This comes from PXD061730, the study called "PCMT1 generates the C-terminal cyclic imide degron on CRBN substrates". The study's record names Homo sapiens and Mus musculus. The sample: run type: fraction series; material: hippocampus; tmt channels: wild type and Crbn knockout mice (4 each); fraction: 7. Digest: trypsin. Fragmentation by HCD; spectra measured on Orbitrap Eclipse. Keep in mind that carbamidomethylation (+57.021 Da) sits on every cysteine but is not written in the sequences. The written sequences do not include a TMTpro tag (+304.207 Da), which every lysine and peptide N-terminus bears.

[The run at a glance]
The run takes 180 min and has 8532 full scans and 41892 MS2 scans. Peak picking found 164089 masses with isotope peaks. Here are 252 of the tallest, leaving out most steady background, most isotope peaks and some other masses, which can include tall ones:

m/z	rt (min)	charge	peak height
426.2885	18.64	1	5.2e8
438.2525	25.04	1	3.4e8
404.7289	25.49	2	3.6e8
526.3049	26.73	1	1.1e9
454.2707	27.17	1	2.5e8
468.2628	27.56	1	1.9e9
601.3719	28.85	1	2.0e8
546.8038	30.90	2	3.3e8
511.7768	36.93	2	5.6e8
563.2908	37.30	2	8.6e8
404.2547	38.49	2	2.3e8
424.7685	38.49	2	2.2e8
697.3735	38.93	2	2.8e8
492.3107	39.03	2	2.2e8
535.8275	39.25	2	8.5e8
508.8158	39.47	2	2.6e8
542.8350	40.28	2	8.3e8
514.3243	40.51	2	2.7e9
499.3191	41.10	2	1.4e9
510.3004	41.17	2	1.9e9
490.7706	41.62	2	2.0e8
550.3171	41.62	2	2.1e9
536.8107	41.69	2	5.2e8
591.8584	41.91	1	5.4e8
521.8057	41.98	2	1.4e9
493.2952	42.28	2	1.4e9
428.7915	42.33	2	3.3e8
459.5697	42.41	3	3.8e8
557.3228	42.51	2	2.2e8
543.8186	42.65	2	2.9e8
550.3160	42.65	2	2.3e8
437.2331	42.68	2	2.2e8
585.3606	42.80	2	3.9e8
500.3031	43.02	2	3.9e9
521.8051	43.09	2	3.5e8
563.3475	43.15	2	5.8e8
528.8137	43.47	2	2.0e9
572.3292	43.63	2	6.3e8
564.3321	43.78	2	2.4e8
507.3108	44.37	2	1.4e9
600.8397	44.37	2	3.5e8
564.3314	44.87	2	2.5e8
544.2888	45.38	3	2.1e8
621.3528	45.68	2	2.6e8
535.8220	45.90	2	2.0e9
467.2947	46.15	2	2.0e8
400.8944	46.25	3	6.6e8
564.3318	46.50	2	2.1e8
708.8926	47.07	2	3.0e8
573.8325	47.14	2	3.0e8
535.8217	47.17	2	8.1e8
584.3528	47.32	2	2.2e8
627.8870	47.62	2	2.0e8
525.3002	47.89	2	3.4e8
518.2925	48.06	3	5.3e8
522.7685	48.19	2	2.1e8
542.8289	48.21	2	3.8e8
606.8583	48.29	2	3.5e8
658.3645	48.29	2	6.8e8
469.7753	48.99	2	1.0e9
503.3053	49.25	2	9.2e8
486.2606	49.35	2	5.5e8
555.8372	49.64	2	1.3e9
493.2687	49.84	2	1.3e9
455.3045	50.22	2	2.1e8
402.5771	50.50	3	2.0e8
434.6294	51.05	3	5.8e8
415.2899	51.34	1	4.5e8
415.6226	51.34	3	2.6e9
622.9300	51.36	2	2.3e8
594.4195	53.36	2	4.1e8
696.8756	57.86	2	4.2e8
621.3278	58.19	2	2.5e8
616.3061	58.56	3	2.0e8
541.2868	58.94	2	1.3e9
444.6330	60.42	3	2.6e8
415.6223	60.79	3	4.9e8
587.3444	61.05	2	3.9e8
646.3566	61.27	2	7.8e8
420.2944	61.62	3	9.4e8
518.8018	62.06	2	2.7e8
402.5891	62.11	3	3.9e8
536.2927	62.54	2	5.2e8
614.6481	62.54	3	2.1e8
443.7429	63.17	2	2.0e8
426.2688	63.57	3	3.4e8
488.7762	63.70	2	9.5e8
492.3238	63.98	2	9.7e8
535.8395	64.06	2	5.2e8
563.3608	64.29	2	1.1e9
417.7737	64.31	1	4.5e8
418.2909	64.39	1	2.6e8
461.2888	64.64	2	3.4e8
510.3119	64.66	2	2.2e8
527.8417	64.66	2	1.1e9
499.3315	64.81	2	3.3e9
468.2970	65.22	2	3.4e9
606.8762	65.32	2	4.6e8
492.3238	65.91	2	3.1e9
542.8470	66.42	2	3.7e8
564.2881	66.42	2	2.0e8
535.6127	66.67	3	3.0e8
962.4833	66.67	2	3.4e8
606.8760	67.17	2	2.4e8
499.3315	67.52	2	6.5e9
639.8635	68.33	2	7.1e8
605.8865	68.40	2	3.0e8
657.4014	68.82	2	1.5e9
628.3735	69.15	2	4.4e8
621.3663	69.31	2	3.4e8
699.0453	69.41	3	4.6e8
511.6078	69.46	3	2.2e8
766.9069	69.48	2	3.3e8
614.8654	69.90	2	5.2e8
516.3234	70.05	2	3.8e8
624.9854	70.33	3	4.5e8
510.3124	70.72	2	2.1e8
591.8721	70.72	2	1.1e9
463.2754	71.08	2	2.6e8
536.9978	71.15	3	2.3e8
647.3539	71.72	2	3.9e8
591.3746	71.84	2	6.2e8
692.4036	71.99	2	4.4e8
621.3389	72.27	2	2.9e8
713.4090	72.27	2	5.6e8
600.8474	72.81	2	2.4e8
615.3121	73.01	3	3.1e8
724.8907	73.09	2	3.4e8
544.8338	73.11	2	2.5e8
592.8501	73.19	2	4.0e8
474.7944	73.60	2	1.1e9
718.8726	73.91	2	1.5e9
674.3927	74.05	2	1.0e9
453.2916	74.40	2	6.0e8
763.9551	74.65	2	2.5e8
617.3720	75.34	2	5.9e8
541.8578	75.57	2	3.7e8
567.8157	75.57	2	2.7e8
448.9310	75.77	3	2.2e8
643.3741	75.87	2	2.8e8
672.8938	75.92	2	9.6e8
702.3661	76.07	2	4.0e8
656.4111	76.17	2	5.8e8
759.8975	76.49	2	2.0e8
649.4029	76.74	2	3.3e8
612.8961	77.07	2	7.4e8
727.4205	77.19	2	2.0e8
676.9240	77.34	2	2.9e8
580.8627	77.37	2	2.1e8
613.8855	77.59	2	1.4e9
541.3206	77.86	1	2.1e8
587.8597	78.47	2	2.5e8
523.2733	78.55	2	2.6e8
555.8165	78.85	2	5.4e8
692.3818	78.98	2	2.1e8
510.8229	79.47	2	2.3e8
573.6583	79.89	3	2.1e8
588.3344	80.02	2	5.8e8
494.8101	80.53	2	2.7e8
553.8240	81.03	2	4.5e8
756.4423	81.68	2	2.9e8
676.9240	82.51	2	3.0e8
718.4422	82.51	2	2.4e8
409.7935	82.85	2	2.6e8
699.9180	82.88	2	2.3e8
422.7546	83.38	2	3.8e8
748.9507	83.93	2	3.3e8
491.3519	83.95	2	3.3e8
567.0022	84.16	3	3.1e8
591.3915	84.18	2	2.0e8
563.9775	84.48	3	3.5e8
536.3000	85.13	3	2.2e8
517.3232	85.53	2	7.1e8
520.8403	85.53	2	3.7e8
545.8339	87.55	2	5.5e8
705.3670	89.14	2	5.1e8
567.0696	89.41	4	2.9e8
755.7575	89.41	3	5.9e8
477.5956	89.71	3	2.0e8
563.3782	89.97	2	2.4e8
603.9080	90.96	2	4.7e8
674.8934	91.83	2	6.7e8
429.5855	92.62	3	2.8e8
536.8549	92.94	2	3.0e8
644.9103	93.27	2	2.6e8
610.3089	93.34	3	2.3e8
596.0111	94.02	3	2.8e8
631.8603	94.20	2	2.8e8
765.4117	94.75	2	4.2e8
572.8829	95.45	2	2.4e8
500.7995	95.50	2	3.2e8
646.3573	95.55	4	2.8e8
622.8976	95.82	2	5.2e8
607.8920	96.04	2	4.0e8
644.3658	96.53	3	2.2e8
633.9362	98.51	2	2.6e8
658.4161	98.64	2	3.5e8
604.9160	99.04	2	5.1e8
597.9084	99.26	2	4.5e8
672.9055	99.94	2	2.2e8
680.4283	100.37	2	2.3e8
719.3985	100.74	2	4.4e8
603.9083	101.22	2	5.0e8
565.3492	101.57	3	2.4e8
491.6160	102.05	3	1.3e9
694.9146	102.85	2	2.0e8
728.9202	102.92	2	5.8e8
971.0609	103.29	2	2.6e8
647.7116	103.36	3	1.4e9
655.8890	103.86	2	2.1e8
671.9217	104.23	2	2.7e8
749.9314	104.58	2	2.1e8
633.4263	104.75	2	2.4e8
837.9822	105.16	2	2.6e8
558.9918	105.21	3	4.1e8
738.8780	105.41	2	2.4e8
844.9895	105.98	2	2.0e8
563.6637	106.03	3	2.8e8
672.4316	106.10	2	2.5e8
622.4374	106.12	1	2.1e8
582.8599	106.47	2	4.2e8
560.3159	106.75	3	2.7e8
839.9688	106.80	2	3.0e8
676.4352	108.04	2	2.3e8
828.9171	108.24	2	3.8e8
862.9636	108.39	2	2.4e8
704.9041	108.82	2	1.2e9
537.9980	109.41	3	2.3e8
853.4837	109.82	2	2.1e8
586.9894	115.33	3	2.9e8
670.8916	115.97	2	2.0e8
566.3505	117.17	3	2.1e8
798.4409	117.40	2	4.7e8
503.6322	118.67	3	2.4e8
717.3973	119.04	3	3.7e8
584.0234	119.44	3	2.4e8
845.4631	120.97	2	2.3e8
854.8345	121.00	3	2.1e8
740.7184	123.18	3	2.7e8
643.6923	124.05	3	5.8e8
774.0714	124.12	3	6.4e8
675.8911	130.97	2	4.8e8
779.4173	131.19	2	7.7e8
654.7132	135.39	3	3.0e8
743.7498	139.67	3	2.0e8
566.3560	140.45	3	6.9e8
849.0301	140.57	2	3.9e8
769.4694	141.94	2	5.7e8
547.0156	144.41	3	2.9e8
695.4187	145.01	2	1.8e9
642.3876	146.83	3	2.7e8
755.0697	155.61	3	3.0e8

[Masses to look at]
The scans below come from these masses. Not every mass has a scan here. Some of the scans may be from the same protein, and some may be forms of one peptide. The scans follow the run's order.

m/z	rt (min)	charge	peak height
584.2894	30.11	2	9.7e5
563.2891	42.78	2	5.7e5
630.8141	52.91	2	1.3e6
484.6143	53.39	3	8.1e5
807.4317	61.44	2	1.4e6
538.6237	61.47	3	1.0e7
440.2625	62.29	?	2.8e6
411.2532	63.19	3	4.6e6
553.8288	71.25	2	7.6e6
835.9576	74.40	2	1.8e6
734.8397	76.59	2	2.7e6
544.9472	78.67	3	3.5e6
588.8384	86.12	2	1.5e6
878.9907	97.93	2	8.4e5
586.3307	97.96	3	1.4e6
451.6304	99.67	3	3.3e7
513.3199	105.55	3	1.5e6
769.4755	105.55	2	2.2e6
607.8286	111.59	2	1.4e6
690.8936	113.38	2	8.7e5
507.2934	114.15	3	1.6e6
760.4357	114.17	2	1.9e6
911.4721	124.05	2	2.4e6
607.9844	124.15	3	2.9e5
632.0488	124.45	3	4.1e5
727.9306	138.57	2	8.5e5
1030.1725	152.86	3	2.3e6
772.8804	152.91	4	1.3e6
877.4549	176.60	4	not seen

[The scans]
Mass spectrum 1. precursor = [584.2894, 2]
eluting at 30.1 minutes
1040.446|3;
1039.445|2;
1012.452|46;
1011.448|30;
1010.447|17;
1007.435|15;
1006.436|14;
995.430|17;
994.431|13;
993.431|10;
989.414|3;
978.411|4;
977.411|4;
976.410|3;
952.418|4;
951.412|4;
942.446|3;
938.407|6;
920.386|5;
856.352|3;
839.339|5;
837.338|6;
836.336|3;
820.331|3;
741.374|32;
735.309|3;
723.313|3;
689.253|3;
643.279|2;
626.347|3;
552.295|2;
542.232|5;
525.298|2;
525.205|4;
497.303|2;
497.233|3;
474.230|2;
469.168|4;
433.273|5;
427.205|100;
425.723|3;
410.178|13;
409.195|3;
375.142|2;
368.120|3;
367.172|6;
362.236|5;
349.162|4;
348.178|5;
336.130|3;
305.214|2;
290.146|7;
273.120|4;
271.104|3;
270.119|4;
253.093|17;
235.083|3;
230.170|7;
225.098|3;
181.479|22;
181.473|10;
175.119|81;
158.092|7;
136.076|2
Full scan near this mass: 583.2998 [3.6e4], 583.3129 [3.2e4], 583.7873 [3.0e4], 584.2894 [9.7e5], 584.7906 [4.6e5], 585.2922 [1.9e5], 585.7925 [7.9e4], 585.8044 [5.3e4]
What each peak is:
175.119  y1
290.146  y2
427.205  y3
542.232  y4
643.279  y5
362.236  b1
525.298  b2
626.347  b3
741.374  b4
497.233  b6(2+)
158.092  y1-17
273.120  y2-17
409.195  y3-18
410.178  y3-17
525.205  y4-17
497.303  a2
225.098  DH-28 internal
253.093  DH internal
368.120  DHD internal
469.168  TDHD internal
136.076  Imm-Y
305.214  tag ion
Best candidate: GYTDHDR
How sure: very strong, 99%
Source protein: cGMP-dependent 3',5'-cyclic phosphodiesterase (Pde2a, Q922S4)

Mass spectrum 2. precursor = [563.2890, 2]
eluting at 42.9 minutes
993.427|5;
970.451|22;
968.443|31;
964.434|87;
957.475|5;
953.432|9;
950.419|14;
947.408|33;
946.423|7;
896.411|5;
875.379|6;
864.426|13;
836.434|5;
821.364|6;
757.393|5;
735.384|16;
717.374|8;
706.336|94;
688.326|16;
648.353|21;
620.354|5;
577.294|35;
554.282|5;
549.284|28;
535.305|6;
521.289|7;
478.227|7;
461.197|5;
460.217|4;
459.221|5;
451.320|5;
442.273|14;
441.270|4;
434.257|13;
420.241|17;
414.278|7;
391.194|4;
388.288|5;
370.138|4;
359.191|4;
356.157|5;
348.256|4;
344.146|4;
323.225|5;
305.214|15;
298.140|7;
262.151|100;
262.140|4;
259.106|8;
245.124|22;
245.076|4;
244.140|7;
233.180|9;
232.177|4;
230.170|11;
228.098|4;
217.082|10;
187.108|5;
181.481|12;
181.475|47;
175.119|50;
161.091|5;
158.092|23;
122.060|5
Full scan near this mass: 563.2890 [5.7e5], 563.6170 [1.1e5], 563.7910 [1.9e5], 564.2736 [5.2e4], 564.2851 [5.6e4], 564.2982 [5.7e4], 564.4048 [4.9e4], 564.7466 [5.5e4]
What each peak is:
175.119  y1
262.151  y2
391.194  y3
478.227  y4
577.294  y5
706.336  y6
420.241  b1
549.284  b2
648.353  b3
735.384  b4
864.426  b5
158.092  y1-17
244.140  y2-18
245.124  y2-17
460.217  y4-18
461.197  y4-17
688.326  y6-18
717.374  b4-18
521.289  a2
620.354  a3
836.434  a5
554.282  p-18(2+)
187.108  VS internal
217.082  SE internal
305.214  tag ion
Best candidate: DEVSESR
How sure: very strong, 99%
Source protein: Neurofilament light polypeptide (Nefl, P08551)

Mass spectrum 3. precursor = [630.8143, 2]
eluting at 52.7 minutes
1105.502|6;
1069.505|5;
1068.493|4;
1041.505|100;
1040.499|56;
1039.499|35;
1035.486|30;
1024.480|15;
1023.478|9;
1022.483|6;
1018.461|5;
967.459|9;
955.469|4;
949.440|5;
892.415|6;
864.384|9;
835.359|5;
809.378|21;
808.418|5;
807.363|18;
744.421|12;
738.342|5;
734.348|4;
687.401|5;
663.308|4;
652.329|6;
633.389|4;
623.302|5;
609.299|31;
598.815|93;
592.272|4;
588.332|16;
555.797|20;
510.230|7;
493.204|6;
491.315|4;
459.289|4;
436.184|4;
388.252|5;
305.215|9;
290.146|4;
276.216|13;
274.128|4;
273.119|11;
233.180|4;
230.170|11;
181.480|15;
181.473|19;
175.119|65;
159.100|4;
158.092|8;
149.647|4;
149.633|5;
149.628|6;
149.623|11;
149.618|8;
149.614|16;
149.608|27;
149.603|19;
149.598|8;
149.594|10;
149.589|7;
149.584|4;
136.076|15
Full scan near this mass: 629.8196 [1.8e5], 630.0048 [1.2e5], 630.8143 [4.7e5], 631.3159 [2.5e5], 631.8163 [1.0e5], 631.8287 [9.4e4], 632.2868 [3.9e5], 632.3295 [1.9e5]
What each peak is:
175.119  y1
290.146  y2
510.230  y4
609.299  y5
738.342  y6
809.378  y7
652.329  b3
808.418  b5
158.092  y1-17
273.119  y2-17
436.184  y3-17
493.204  y4-17
592.272  y5-17
459.289  b2-64
588.332  b3-64
687.401  b4-64
744.421  b5-64
1068.493  b7-18
598.815  p-64(2+)
136.076  Imm-Y
305.215  tag ion
1069.505  b7-18 iso1
Best candidate: M[Oxidation]AEVGYDR
How sure: very strong, 99%
Source protein: cGMP-dependent 3',5'-cyclic phosphodiesterase (Pde2a, Q922S4)

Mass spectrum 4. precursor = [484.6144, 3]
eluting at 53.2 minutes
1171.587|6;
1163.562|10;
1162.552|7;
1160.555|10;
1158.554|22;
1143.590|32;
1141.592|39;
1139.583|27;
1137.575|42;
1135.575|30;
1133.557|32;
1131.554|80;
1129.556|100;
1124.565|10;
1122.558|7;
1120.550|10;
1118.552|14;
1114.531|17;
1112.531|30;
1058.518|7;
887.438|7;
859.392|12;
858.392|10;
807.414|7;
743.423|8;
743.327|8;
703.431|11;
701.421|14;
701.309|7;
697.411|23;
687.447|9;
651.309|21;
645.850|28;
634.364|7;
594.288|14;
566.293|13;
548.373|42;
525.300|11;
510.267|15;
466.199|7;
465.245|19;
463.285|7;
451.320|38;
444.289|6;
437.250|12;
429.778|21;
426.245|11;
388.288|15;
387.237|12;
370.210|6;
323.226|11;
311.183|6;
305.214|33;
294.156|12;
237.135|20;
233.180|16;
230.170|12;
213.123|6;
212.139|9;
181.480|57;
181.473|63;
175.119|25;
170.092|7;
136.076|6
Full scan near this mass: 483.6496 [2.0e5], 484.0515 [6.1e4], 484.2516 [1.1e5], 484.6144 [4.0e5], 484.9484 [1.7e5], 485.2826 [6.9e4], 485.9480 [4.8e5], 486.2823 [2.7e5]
What each peak is:
451.320  y1
548.373  y2
429.778  y5(2+)
465.245  b1
594.288  b2
651.309  b3
687.447  y3-17
887.438  b5-17
437.250  a1
566.293  a2
305.214  tag ion
Best candidate: CEGPRPK
How sure: strong, 95%
Source protein: YLP motif-containing protein 1 (YLPM1, P49750, Homo sapiens)

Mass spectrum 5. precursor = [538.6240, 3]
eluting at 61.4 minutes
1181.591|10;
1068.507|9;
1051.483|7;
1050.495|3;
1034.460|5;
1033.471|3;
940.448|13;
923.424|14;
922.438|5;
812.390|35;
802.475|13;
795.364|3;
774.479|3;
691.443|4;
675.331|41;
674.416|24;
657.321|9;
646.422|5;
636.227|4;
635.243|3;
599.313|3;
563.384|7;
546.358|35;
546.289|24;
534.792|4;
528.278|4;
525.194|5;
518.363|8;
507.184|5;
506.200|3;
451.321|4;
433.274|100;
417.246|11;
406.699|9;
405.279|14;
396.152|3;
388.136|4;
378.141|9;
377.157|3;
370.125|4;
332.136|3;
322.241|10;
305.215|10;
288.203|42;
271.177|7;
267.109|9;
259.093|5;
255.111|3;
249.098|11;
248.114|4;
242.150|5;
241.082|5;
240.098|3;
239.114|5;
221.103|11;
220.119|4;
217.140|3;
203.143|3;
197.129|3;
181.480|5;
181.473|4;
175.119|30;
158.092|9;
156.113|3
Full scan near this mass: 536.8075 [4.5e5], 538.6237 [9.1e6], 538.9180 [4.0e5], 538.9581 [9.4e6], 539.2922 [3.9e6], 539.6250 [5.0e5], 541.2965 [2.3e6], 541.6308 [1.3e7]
What each peak is:
175.119  y1
288.203  y2
417.246  y3
546.289  y4
675.331  y5
812.390  y6
406.699  y6(2+)
940.448  y7
1068.507  y8
1181.591  y9
433.274  b1
546.358  b2
674.416  b3
802.475  b4
534.792  b6(2+)
599.313  b7(2+)
158.092  y1-17
271.177  y2-17
528.278  y4-18
657.321  y5-18
795.364  y6-17
922.438  y7-18
923.424  y7-17
1050.495  y8-18
1051.483  y8-17
405.279  a1
518.363  a2
646.422  a3
774.479  a4
239.114  HE-28 internal
241.082  EE-18 internal
242.150  LQ internal
249.098  HE-18 internal
259.093  EE internal
267.109  HE internal
370.125  EEE-18 internal
378.141  HEE-18 internal
388.136  EEE internal
396.152  HEE internal
525.194  HEEE internal
305.215  tag ion
Best candidate: QLQQHEEELR
How sure: very strong, 99%
Source protein: Small ribosomal subunit protein mS31 (Mrps31, Q61733)

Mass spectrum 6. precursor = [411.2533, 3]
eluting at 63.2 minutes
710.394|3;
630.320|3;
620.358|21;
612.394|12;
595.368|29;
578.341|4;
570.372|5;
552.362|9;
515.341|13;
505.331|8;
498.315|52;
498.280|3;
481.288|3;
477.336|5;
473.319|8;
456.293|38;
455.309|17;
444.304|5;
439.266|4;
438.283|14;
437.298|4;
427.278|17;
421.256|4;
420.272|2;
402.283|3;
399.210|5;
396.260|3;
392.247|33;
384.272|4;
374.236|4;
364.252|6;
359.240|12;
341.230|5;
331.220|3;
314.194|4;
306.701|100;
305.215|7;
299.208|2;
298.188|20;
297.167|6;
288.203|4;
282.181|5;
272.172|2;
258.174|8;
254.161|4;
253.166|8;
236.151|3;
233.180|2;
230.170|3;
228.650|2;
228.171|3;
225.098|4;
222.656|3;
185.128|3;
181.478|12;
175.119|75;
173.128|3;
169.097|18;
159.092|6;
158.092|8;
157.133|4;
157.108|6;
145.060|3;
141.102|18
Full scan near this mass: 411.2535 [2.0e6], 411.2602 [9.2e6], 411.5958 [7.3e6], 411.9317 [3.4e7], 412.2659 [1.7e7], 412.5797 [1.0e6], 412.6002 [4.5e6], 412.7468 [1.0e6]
What each peak is:
175.119  y1
288.203  y2
444.304  y3
222.656  y3(2+)
515.341  y4
258.174  y4(2+)
612.394  y5
306.701  y5(2+)
392.247  b1
620.358  b3
157.108  y1-18
158.092  y1-17
427.278  y3-17
498.315  y4-17
595.368  y5-17
298.188  y5-17(2+)
364.252  a1
141.102  PA-28 internal
169.097  PA internal
341.230  ARL internal
438.283  PARL internal
305.215  tag ion
Best candidate: SVEPARLR
How sure: very strong, 98%
Source protein: NHS like 1 (Nhsl1, A0A140LIZ7)

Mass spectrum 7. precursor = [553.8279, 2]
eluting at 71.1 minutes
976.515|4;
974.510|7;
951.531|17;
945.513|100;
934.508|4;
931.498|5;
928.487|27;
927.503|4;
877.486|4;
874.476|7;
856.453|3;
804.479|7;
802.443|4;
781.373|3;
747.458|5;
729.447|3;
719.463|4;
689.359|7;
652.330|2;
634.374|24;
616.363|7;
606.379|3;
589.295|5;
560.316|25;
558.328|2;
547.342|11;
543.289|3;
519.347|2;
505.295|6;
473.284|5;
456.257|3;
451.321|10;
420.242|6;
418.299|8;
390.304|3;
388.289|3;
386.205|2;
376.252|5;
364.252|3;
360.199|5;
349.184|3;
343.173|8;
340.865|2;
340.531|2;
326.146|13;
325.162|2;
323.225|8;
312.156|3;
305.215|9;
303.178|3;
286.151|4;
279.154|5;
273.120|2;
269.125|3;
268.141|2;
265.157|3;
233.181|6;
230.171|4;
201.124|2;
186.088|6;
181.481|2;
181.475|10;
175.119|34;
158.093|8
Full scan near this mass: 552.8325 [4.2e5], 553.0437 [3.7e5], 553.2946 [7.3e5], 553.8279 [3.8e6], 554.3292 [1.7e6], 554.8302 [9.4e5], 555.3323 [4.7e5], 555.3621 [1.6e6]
What each peak is:
175.119  y1
303.178  y2
360.199  y3
473.284  y4
560.316  y5
689.359  y6
418.299  b1
547.342  b2
634.374  b3
747.458  b4
804.479  b5
158.093  y1-17
286.151  y2-17
343.173  y3-17
456.257  y4-17
543.289  y5-17
616.363  b3-18
729.447  b4-18
390.304  a1
519.347  a2
606.379  a3
719.463  a4
386.205  SIGQ internal
305.215  tag ion
Best candidate: LESIGQR
How sure: very strong, 99%
Source protein: Phosphatidylinositol 3,4,5-trisphosphate-dependent Rac exchanger 1 protein (Prex1, Q69ZK0)

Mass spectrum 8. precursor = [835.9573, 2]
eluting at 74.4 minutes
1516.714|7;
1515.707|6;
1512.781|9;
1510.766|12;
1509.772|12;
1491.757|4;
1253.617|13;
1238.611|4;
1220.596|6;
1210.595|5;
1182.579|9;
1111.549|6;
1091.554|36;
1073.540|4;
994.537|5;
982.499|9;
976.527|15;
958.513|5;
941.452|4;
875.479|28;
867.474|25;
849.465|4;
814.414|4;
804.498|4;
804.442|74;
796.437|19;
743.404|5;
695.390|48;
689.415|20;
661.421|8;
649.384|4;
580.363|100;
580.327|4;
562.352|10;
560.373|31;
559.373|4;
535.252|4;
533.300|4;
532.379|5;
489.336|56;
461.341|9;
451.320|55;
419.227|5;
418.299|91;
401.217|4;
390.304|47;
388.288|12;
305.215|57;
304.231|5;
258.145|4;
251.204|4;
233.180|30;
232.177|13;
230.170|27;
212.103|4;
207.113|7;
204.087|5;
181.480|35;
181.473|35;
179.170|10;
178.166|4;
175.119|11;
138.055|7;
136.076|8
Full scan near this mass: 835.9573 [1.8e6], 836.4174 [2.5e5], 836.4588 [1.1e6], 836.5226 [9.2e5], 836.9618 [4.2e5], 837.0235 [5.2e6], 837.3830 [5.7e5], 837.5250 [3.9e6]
What each peak is:
451.320  y1
580.363  y2
695.390  y3
796.437  y4
867.474  y5
982.499  y6
1111.549  y7
1182.579  y8
1253.617  y9
418.299  b1
489.336  b2
560.373  b3
689.415  b4
804.442  b5
875.479  b6
976.527  b7
1091.554  b8
1220.596  b9
562.352  y2-18
849.465  y5-18
958.513  b7-18
1073.540  b8-18
390.304  a1
461.341  a2
532.379  a3
661.421  a4
305.215  tag ion
Best candidate: LAAEDATN[Deamidated]EK
How sure: very strong, 99%
Source protein: Neurofilament light polypeptide (Nefl, P08551)

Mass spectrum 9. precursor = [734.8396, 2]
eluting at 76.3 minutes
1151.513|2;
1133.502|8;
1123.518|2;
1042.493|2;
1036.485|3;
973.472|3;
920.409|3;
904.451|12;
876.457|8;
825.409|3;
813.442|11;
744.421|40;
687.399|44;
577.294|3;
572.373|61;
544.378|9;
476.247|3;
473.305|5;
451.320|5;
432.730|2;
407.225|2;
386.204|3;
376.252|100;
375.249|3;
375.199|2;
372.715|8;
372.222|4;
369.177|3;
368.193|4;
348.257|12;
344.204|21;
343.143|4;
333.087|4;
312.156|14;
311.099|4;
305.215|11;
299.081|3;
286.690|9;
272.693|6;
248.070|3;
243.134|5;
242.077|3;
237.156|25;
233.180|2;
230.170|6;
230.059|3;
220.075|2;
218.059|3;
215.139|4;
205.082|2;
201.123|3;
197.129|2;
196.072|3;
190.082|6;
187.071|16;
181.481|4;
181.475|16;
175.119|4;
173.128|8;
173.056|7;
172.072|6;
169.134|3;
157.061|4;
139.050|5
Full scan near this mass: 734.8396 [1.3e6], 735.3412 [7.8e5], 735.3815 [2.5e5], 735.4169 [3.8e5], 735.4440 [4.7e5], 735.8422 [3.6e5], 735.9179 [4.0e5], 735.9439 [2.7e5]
What each peak is:
205.082  y2
376.252  b1
473.305  b2
572.373  b3
687.399  b4
744.421  b5
904.451  b6
1151.513  b8
187.071  y2-18
1133.502  b8-18
348.257  a1
544.378  a3
876.457  a6
1123.518  a8
169.134  PV-28 internal
173.056  N[Deamidated]G internal
173.128  SL-28 internal
197.129  PV internal
201.123  SL internal
215.139  LE-28 internal
218.059  GC internal
220.075  CS-28 internal
230.059  CS-18 internal
243.134  LE internal
248.070  CS internal
312.156  PVN[Deamidated] internal
333.087  N[Deamidated]GC internal
369.177  PVN[Deamidated]G internal
305.215  tag ion
Best candidate: APVN[Deamidated]GCCSLEG
How sure: very strong, 99%
Source protein: cGMP-dependent 3',5'-cyclic phosphodiesterase (Pde2a, Q922S4)

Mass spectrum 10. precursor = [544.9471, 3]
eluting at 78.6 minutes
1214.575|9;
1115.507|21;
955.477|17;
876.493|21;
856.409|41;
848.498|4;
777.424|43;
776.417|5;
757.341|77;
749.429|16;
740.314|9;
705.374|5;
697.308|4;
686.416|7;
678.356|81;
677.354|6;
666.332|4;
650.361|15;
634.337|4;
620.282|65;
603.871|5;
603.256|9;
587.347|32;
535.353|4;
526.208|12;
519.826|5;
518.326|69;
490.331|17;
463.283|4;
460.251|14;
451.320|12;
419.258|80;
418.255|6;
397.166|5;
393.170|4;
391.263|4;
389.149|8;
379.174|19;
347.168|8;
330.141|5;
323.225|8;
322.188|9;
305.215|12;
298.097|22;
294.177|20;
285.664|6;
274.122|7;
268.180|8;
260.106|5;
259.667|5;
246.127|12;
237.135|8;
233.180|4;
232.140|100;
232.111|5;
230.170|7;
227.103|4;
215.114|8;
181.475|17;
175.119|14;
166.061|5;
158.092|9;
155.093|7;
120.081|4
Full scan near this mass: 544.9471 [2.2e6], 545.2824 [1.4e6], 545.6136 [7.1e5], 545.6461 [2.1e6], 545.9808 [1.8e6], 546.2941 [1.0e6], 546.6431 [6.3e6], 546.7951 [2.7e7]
What each peak is:
175.119  y1
232.140  y2
347.168  y3
460.251  y4
620.282  y5
757.341  y6
379.174  y6(2+)
856.409  y7
955.477  y8
1115.507  y9
1214.575  y10
419.258  b1
518.326  b2
678.356  b3
777.424  b4
876.493  b5
158.092  y1-17
215.114  y2-17
330.141  y3-17
603.256  y5-17
740.314  y6-17
391.263  a1
490.331  a2
650.361  a3
749.429  a4
848.498  a5
232.111  VC-28 internal
237.135  VH internal
246.127  CL-28 internal
260.106  VC internal
274.122  CL internal
298.097  HC internal
389.149  CLD internal
397.166  VHC internal
526.208  HCLD internal
305.215  tag ion
Best candidate: NVCVVHCLDGR
How sure: very strong, 99%
Source protein: Auxilin (Dnajc6, Q80TZ3)

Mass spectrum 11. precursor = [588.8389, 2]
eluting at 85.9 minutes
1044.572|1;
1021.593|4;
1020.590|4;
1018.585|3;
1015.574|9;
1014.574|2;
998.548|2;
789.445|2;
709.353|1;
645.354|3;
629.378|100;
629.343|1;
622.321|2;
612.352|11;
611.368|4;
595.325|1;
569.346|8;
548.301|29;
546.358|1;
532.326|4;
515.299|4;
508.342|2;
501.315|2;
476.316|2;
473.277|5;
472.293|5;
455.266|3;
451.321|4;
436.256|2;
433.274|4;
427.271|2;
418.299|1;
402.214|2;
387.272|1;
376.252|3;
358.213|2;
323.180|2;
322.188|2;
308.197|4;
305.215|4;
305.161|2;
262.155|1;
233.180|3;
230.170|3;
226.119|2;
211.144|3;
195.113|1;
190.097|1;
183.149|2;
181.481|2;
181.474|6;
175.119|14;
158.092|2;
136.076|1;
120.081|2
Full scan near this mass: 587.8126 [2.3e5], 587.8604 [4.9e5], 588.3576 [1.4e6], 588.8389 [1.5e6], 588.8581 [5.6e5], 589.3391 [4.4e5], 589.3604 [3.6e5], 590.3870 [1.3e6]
What each peak is:
175.119  y1
322.188  y2
532.326  y4
629.378  y5
376.252  b1
433.274  b2
548.301  b3
645.354  b4
158.092  y1-17
305.161  y2-17
515.299  y4-17
612.352  y5-17
183.149  PL-28 internal
195.113  PP internal
211.144  PL internal
308.197  PPL internal
358.213  PLF internal
455.266  PPLF internal
120.081  Imm-F
305.215  tag ion
Best candidate: AGDPPLFR
How sure: very strong, 98%
Source protein: NHS like 1 (Nhsl1, A0A140LIZ7)

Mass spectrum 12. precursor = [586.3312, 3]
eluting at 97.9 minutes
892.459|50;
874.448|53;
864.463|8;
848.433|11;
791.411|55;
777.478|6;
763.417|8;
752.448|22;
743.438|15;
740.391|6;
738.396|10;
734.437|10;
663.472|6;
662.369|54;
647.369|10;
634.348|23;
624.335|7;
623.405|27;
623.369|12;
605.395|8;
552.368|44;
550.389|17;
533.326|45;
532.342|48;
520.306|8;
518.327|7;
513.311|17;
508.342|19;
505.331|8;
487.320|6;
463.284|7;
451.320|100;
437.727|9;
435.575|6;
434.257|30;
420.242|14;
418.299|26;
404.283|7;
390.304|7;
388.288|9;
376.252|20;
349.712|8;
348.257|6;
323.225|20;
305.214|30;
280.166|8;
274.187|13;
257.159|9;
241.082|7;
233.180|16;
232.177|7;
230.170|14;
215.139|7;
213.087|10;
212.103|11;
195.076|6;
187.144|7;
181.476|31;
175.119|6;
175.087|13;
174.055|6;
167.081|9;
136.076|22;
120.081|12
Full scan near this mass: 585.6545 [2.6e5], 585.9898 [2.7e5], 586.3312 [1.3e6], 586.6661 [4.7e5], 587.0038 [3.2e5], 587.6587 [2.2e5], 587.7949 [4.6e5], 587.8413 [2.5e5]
What each peak is:
451.320  y1
552.368  y2
623.405  y3
752.448  y4
434.257  b1
533.326  b2
662.369  b3
791.411  b4
892.459  b5
605.395  y3-18
734.437  y4-18
874.448  b5-18
505.331  a2
763.417  a4
864.463  a5
187.144  TI-28 internal
215.139  TI internal
305.214  tag ion
Best candidate: EVEETIEATK
How sure: very strong, 99%
Source protein: Neurofilament light polypeptide (Nefl, P08551)

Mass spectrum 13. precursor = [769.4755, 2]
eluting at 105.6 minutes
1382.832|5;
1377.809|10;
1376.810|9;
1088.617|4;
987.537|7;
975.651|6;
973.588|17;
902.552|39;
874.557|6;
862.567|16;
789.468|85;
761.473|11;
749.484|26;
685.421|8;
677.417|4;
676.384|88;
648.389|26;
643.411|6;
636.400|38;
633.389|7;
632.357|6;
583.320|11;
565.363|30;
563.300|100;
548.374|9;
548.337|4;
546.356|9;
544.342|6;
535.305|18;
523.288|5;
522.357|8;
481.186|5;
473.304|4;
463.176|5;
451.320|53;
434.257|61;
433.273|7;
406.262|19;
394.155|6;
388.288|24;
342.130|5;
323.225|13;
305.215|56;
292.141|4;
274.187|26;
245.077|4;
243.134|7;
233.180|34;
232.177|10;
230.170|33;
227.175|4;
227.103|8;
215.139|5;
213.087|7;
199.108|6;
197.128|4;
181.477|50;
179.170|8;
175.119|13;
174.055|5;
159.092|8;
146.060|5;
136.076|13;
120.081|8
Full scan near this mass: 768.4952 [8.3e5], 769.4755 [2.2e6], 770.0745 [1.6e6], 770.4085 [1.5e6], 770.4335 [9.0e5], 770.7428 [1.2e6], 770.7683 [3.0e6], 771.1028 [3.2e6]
What each peak is:
451.320  y1
565.363  y2
636.400  y3
749.484  y4
862.567  y5
975.651  y6
434.257  b1
563.300  b2
676.384  b3
789.468  b4
902.552  b5
973.588  b6
548.337  y2-17
544.342  y7-17(2+)
406.262  a1
535.305  a2
648.389  a3
761.473  a4
874.557  a5
215.139  EI-28 internal
227.175  IL internal
243.134  EI internal
305.215  tag ion
Best candidate: EEILLANK
How sure: very strong, 99%
Source protein: Delta-1-pyrroline-5-carboxylate synthase (Aldh18a1, Q9Z110)

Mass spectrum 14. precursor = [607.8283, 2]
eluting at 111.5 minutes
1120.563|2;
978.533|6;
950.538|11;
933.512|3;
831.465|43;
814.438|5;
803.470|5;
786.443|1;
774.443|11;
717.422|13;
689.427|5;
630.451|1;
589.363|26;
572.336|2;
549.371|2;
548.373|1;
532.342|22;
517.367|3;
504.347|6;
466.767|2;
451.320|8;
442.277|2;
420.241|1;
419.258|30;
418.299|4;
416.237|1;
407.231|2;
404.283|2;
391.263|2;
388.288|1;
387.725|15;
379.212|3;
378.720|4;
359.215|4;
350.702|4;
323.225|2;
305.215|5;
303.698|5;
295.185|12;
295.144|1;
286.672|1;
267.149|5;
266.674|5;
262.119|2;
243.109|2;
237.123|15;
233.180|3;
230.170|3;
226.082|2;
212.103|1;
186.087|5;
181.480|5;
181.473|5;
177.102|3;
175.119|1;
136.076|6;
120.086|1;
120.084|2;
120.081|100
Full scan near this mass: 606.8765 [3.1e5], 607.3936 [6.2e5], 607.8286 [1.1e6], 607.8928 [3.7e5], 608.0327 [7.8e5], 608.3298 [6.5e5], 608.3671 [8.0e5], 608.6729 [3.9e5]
What each peak is:
237.123  y2
419.258  b1
532.342  b2
589.363  b3
717.422  b4
774.443  b5
831.465  b6
978.533  b7
572.336  b3-17
814.438  b6-17
391.263  a1
504.347  a2
689.427  a4
803.470  a6
950.538  a7
186.087  GQ internal
243.109  GQG internal
262.119  GGF internal
267.149  FF-28 internal
295.144  FF internal
120.081  Imm-F
305.215  tag ion
Best candidate: NLGQGGFFA
How sure: very strong, 99%
Source protein: Auxilin (Dnajc6, Q80TZ3)

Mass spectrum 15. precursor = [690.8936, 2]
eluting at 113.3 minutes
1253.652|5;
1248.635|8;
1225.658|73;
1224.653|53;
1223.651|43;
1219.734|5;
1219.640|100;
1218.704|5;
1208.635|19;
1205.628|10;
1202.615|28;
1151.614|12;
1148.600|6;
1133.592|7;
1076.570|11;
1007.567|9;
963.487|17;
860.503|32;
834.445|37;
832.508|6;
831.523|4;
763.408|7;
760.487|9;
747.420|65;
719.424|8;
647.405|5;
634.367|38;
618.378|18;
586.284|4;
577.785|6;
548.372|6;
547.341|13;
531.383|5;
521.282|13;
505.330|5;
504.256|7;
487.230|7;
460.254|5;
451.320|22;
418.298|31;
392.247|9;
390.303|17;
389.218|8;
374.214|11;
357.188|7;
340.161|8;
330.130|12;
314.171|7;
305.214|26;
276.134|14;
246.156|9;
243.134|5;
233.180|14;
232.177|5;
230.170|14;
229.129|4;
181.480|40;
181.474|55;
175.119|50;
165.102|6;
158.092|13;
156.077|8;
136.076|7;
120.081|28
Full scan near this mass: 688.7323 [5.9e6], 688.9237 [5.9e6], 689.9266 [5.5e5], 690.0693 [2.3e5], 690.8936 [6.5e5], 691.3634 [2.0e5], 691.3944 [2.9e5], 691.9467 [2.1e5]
What each peak is:
175.119  y1
246.156  y2
374.214  y3
521.282  y4
634.367  y5
763.408  y6
834.445  y7
963.487  y8
418.298  b1
547.341  b2
618.378  b3
747.420  b4
860.503  b5
1007.567  b6
158.092  y1-17
229.129  y2-17
357.188  y3-17
504.256  y4-17
390.303  a1
719.424  a4
832.508  a5
314.171  AEI internal
330.130  Q[Deamidated]AE internal
389.218  IFQ internal
460.254  IFQA internal
120.081  Imm-F
305.214  tag ion
Best candidate: LQ[Deamidated]AEIFQAR
How sure: very strong, 99%
Source protein: Apolipoprotein E (Apoe, P08226)

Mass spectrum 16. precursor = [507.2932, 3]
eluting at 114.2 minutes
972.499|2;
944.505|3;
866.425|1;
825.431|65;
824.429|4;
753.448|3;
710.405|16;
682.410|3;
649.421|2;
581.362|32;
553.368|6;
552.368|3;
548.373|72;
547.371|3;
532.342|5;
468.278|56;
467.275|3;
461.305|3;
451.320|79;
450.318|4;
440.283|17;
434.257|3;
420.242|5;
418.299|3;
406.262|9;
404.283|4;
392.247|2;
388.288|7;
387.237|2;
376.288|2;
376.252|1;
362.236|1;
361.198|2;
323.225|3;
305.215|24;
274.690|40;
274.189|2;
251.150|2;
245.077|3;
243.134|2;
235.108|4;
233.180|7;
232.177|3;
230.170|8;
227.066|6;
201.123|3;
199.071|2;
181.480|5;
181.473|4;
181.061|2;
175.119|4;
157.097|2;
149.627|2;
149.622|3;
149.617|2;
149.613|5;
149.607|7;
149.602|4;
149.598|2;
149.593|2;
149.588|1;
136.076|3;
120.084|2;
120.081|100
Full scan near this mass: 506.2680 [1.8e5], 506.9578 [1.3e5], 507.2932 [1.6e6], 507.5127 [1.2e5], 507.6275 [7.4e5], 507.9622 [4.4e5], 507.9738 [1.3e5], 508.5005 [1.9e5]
What each peak is:
451.320  y1
548.373  y2
274.690  y2(2+)
468.278  b1
581.362  b2
710.405  b3
825.431  b4
972.499  b5
440.283  a1
553.368  a2
682.410  a3
944.505  a5
227.066  ED-18 internal
243.134  LE internal
245.077  ED internal
120.081  Imm-F
136.076  Imm-Y
305.215  tag ion
Best candidate: YLEDFPK
How sure: strong, 95%
Source protein: Small ribosomal subunit protein mS31 (Mrps31, Q61733)

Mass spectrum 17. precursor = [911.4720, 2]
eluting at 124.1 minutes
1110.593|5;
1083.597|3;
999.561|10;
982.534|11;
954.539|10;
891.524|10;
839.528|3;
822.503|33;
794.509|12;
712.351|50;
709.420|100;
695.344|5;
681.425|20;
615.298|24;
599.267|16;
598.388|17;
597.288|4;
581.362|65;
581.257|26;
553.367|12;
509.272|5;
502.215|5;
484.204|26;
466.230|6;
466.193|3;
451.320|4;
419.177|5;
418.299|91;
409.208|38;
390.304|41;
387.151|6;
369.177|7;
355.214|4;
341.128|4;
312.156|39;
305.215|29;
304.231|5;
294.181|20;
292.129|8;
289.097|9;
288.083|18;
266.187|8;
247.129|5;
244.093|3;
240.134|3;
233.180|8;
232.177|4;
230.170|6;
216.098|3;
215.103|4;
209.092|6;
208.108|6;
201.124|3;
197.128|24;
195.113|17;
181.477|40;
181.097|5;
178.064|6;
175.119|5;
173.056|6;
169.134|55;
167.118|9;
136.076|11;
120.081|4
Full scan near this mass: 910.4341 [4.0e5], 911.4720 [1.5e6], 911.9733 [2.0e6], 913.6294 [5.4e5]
What each peak is:
247.129  y2
419.177  y4
615.298  y6
712.351  y7
418.299  b1
581.362  b2
709.420  b3
822.503  b4
982.534  b5
1110.593  b6
597.288  y6-18
390.304  a1
553.367  a2
681.425  a3
794.509  a4
954.539  a5
167.118  PP-28 internal
169.134  PV-28 internal
173.056  DG internal
195.113  PP internal
197.128  PV internal
215.103  VD internal
288.083  DGD internal
289.097  CQ internal
292.129  YQ internal
294.181  PPV internal
312.156  PVD internal
369.177  PVDG internal
387.151  VDGD internal
409.208  PPVD internal
466.230  PPVDG internal
484.204  PVDGD internal
581.257  PPVDGD internal
136.076  Imm-Y
305.215  tag ion
Best candidate: LYQLCQPPVDGDL
How sure: very strong, 99%
Source protein: Phosphatidylinositol 3,4,5-trisphosphate-dependent Rac exchanger 1 protein (Prex1, Q69ZK0)

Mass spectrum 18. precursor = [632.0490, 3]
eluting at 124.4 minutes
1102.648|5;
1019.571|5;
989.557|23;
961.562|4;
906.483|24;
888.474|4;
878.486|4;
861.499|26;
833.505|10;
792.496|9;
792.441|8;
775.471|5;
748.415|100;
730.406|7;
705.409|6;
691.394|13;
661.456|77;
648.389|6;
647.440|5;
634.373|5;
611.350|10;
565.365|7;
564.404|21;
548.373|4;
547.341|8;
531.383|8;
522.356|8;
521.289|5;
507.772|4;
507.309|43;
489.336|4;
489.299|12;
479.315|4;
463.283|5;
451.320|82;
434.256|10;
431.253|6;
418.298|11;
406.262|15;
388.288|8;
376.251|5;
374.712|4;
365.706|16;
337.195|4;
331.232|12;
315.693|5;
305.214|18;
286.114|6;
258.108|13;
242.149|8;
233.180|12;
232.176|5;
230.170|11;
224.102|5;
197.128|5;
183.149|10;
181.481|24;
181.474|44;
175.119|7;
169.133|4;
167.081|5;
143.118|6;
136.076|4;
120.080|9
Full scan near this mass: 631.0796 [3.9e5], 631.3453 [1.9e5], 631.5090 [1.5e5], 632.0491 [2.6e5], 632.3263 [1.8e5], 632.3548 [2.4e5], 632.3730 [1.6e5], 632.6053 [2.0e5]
What each peak is:
451.320  y1
564.404  y2
661.456  y3
331.232  y3(2+)
792.496  y4
463.283  y10(3+)
406.262  b1
507.309  b2
691.394  b4
748.415  b5
861.499  b6
989.557  b7
1102.648  b8
775.471  y4-17
489.299  b2-18
730.406  b5-18
479.315  a2
833.505  a6
961.562  a7
242.149  LQ internal
305.214  tag ion
Best candidate: TTPSGLQIMPLK
How sure: very strong, 99%
Source protein: Chromodomain Y-like protein 2 (Cdyl2, Q9D5D8)

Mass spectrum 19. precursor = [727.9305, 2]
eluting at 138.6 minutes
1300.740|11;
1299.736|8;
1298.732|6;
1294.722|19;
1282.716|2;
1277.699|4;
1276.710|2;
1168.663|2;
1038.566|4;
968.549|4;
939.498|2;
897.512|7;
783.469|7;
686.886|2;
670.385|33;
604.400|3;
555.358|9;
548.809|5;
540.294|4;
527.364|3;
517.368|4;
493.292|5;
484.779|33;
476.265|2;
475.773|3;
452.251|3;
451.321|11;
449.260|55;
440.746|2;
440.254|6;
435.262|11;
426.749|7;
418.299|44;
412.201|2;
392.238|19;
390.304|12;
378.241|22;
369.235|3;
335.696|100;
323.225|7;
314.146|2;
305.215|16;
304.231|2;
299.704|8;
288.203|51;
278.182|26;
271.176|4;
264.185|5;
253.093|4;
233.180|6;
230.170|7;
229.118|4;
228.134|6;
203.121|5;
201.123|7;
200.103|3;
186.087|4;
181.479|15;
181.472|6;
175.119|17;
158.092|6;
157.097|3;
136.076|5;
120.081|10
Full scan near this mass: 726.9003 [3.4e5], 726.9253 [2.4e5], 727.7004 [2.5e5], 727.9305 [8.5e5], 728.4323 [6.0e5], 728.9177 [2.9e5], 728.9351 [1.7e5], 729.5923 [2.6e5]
What each peak is:
175.119  y1
288.203  y2
418.299  b1
517.368  b2
604.400  b3
158.092  y1-17
271.176  y2-17
390.304  a1
120.081  Imm-F
305.215  tag ion
Best candidate: LVSFTLSDLR
How sure: weak, 50%
Source protein: E3 ubiquitin-protein ligase HECW2 (Hecw2, Q6I6G8), if the peptide is right

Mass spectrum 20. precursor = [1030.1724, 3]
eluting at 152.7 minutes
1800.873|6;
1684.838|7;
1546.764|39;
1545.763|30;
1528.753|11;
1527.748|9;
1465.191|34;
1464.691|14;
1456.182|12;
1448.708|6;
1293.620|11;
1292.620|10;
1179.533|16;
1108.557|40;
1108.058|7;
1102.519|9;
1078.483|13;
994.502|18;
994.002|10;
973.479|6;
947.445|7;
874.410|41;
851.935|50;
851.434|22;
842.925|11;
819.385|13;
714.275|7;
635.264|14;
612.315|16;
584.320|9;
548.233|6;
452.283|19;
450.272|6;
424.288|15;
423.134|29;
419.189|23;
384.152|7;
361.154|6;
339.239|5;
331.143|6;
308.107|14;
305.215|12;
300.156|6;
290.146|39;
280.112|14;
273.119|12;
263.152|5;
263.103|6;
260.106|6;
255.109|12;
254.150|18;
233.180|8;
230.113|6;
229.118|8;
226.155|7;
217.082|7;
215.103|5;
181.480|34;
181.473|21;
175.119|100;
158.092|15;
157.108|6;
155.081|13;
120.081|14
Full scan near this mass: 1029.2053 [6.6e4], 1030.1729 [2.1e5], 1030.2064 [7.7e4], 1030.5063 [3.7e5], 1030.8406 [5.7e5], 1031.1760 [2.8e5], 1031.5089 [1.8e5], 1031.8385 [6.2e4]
What each peak is:
175.119  y1
290.146  y2
419.189  y3
548.233  y4
635.264  y5
819.385  y7
947.445  y8
1078.483  y9
1179.533  y10
1292.620  y11
1448.708  y13
1545.763  y14
851.434  y15(2+)
994.002  y18(2+)
1108.058  y20(2+)
452.283  b1
612.315  b2
874.410  b4
973.479  b5
1102.519  b6
157.108  y1-18
158.092  y1-17
273.119  y2-17
1527.748  y14-18
1684.838  y15-17
842.925  y15-17(2+)
424.288  a1
584.320  a2
155.081  PG internal
215.103  DV internal
217.082  SE internal
229.118  VE internal
254.150  PGV internal
260.106  MQ internal
263.103  FD internal
280.112  CF-28 internal
300.156  VEA internal
308.107  CF internal
331.143  MQA internal
361.154  TMQ internal
423.134  CFD internal
120.081  Imm-F
305.215  tag ion
994.502  y18(2+) iso1
1293.620  y11 iso1
1528.753  y14-18 iso1
1546.764  y14 iso1
Best candidate: FCFDVEAVDRPGVITMQALSEEDR
How sure: very strong, 99%
Source protein: Rho GTPase-activating protein 26 (Arhgap26, Q6ZQ82)

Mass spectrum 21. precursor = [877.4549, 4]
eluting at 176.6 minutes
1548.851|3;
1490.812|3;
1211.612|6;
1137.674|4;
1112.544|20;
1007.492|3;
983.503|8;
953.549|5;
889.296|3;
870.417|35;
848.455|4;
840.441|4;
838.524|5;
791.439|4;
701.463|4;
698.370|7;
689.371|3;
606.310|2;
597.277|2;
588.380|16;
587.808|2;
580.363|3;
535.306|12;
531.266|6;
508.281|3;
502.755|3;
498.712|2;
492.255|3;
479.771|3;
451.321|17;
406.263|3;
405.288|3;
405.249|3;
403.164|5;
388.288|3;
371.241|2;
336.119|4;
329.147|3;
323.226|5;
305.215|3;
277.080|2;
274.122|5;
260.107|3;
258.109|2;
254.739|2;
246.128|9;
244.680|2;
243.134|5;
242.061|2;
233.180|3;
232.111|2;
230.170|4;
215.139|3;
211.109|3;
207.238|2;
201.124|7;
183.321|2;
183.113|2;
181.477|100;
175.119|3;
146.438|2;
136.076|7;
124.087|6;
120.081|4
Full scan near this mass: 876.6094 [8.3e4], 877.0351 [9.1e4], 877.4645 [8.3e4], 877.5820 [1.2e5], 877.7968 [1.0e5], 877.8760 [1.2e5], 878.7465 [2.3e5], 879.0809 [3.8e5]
What each peak is:
451.321  y1
588.380  y2
701.463  y3
838.524  y4
953.549  y5
1137.674  y7
848.455  y12(2+)
406.263  b1
535.306  b2
698.370  b3
870.417  b5
983.503  b6
1112.544  b7
1211.612  b8
689.371  y9-17(2+)
329.147  QEA internal
336.119  YGD internal
403.164  CIE internal
136.076  Imm-Y
305.215  tag ion
Best candidate: TEYGDLEVCIEVVDSVQEAIDHIHK
How sure: very strong, 99%
Source protein: Delta-1-pyrroline-5-carboxylate synthase (Aldh18a1, Q9Z110)

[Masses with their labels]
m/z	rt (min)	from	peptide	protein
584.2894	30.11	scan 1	GYTDHDR	Pde2a
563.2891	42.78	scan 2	DEVSESR	Nefl
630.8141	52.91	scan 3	M[Oxidation]AEVGYDR	Pde2a
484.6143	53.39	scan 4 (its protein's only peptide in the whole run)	CEGPRPK	YLPM1 (rests on one peptide)
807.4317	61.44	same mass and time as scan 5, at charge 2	QLQQHEEELR	Mrps31
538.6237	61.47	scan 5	QLQQHEEELR	Mrps31
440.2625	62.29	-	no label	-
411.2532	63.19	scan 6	SVEPARLR	Nhsl1
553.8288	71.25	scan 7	LESIGQR	Prex1
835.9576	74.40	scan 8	LAAEDATN[Deamidated]EK	Nefl
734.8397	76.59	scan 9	APVN[Deamidated]GCCSLEG	Pde2a
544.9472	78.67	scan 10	NVCVVHCLDGR	Dnajc6
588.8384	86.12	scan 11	AGDPPLFR	Nhsl1
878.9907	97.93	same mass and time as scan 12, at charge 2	EVEETIEATK	Nefl
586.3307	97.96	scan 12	EVEETIEATK	Nefl
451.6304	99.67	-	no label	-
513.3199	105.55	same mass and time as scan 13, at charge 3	EEILLANK	Aldh18a1
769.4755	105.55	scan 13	EEILLANK	Aldh18a1
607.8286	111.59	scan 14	NLGQGGFFA	Dnajc6
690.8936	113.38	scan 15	LQ[Deamidated]AEIFQAR	Apoe
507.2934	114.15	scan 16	YLEDFPK	Mrps31
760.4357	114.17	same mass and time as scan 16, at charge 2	YLEDFPK	Mrps31
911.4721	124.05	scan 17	LYQLCQPPVDGDL	Prex1
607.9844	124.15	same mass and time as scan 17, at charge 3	LYQLCQPPVDGDL	Prex1
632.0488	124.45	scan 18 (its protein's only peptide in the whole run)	TTPSGLQIMPLK	Cdyl2 (rests on one peptide)
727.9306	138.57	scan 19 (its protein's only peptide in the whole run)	LVSFTLSDLR (only a guess)	Hecw2, if the peptide is right (rests on one peptide)
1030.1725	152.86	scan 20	FCFDVEAVDRPGVITMQALSEEDR	Arhgap26
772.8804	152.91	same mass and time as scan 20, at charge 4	FCFDVEAVDRPGVITMQALSEEDR	Arhgap26
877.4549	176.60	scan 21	TEYGDLEVCIEVVDSVQEAIDHIHK	Aldh18a1

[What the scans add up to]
- Scans 1, 3 and 9: 3 peptides of cGMP-dependent 3',5'-cyclic phosphodiesterase (Pde2a, Q922S4). These scans cover residues 216-222, 782-789 and 929-939 of its 939 residues.
- Scans 2, 8 and 12: 3 peptides of Neurofilament light polypeptide (Nefl, P08551). These scans cover residues 148-157, 304-310 and 454-463 of its 543 residues.
- Scans 5 and 16: 2 peptides of Small ribosomal subunit protein mS31 (Mrps31, Q61733). These scans cover residues 169-178 and 326-332 of its 384 residues.
- Scans 6 and 11: 2 peptides of NHS like 1 (Nhsl1, A0A140LIZ7). These scans cover residues 7-14 and 24-31 of its 1617 residues.
- Scans 7 and 17: 2 peptides of Phosphatidylinositol 3,4,5-trisphosphate-dependent Rac exchanger 1 protein (Prex1, Q69ZK0). These scans cover residues 917-923 and 1638-1650 of its 1650 residues.
- Scans 10 and 14: 2 peptides of Auxilin (Dnajc6, Q80TZ3). These scans cover residues 183-193 and 444-452 of its 938 residues.
- Scans 13 and 21: 2 peptides of Delta-1-pyrroline-5-carboxylate synthase (Aldh18a1, Q9Z110). These scans cover residues 401-408 and 666-690 of its 795 residues.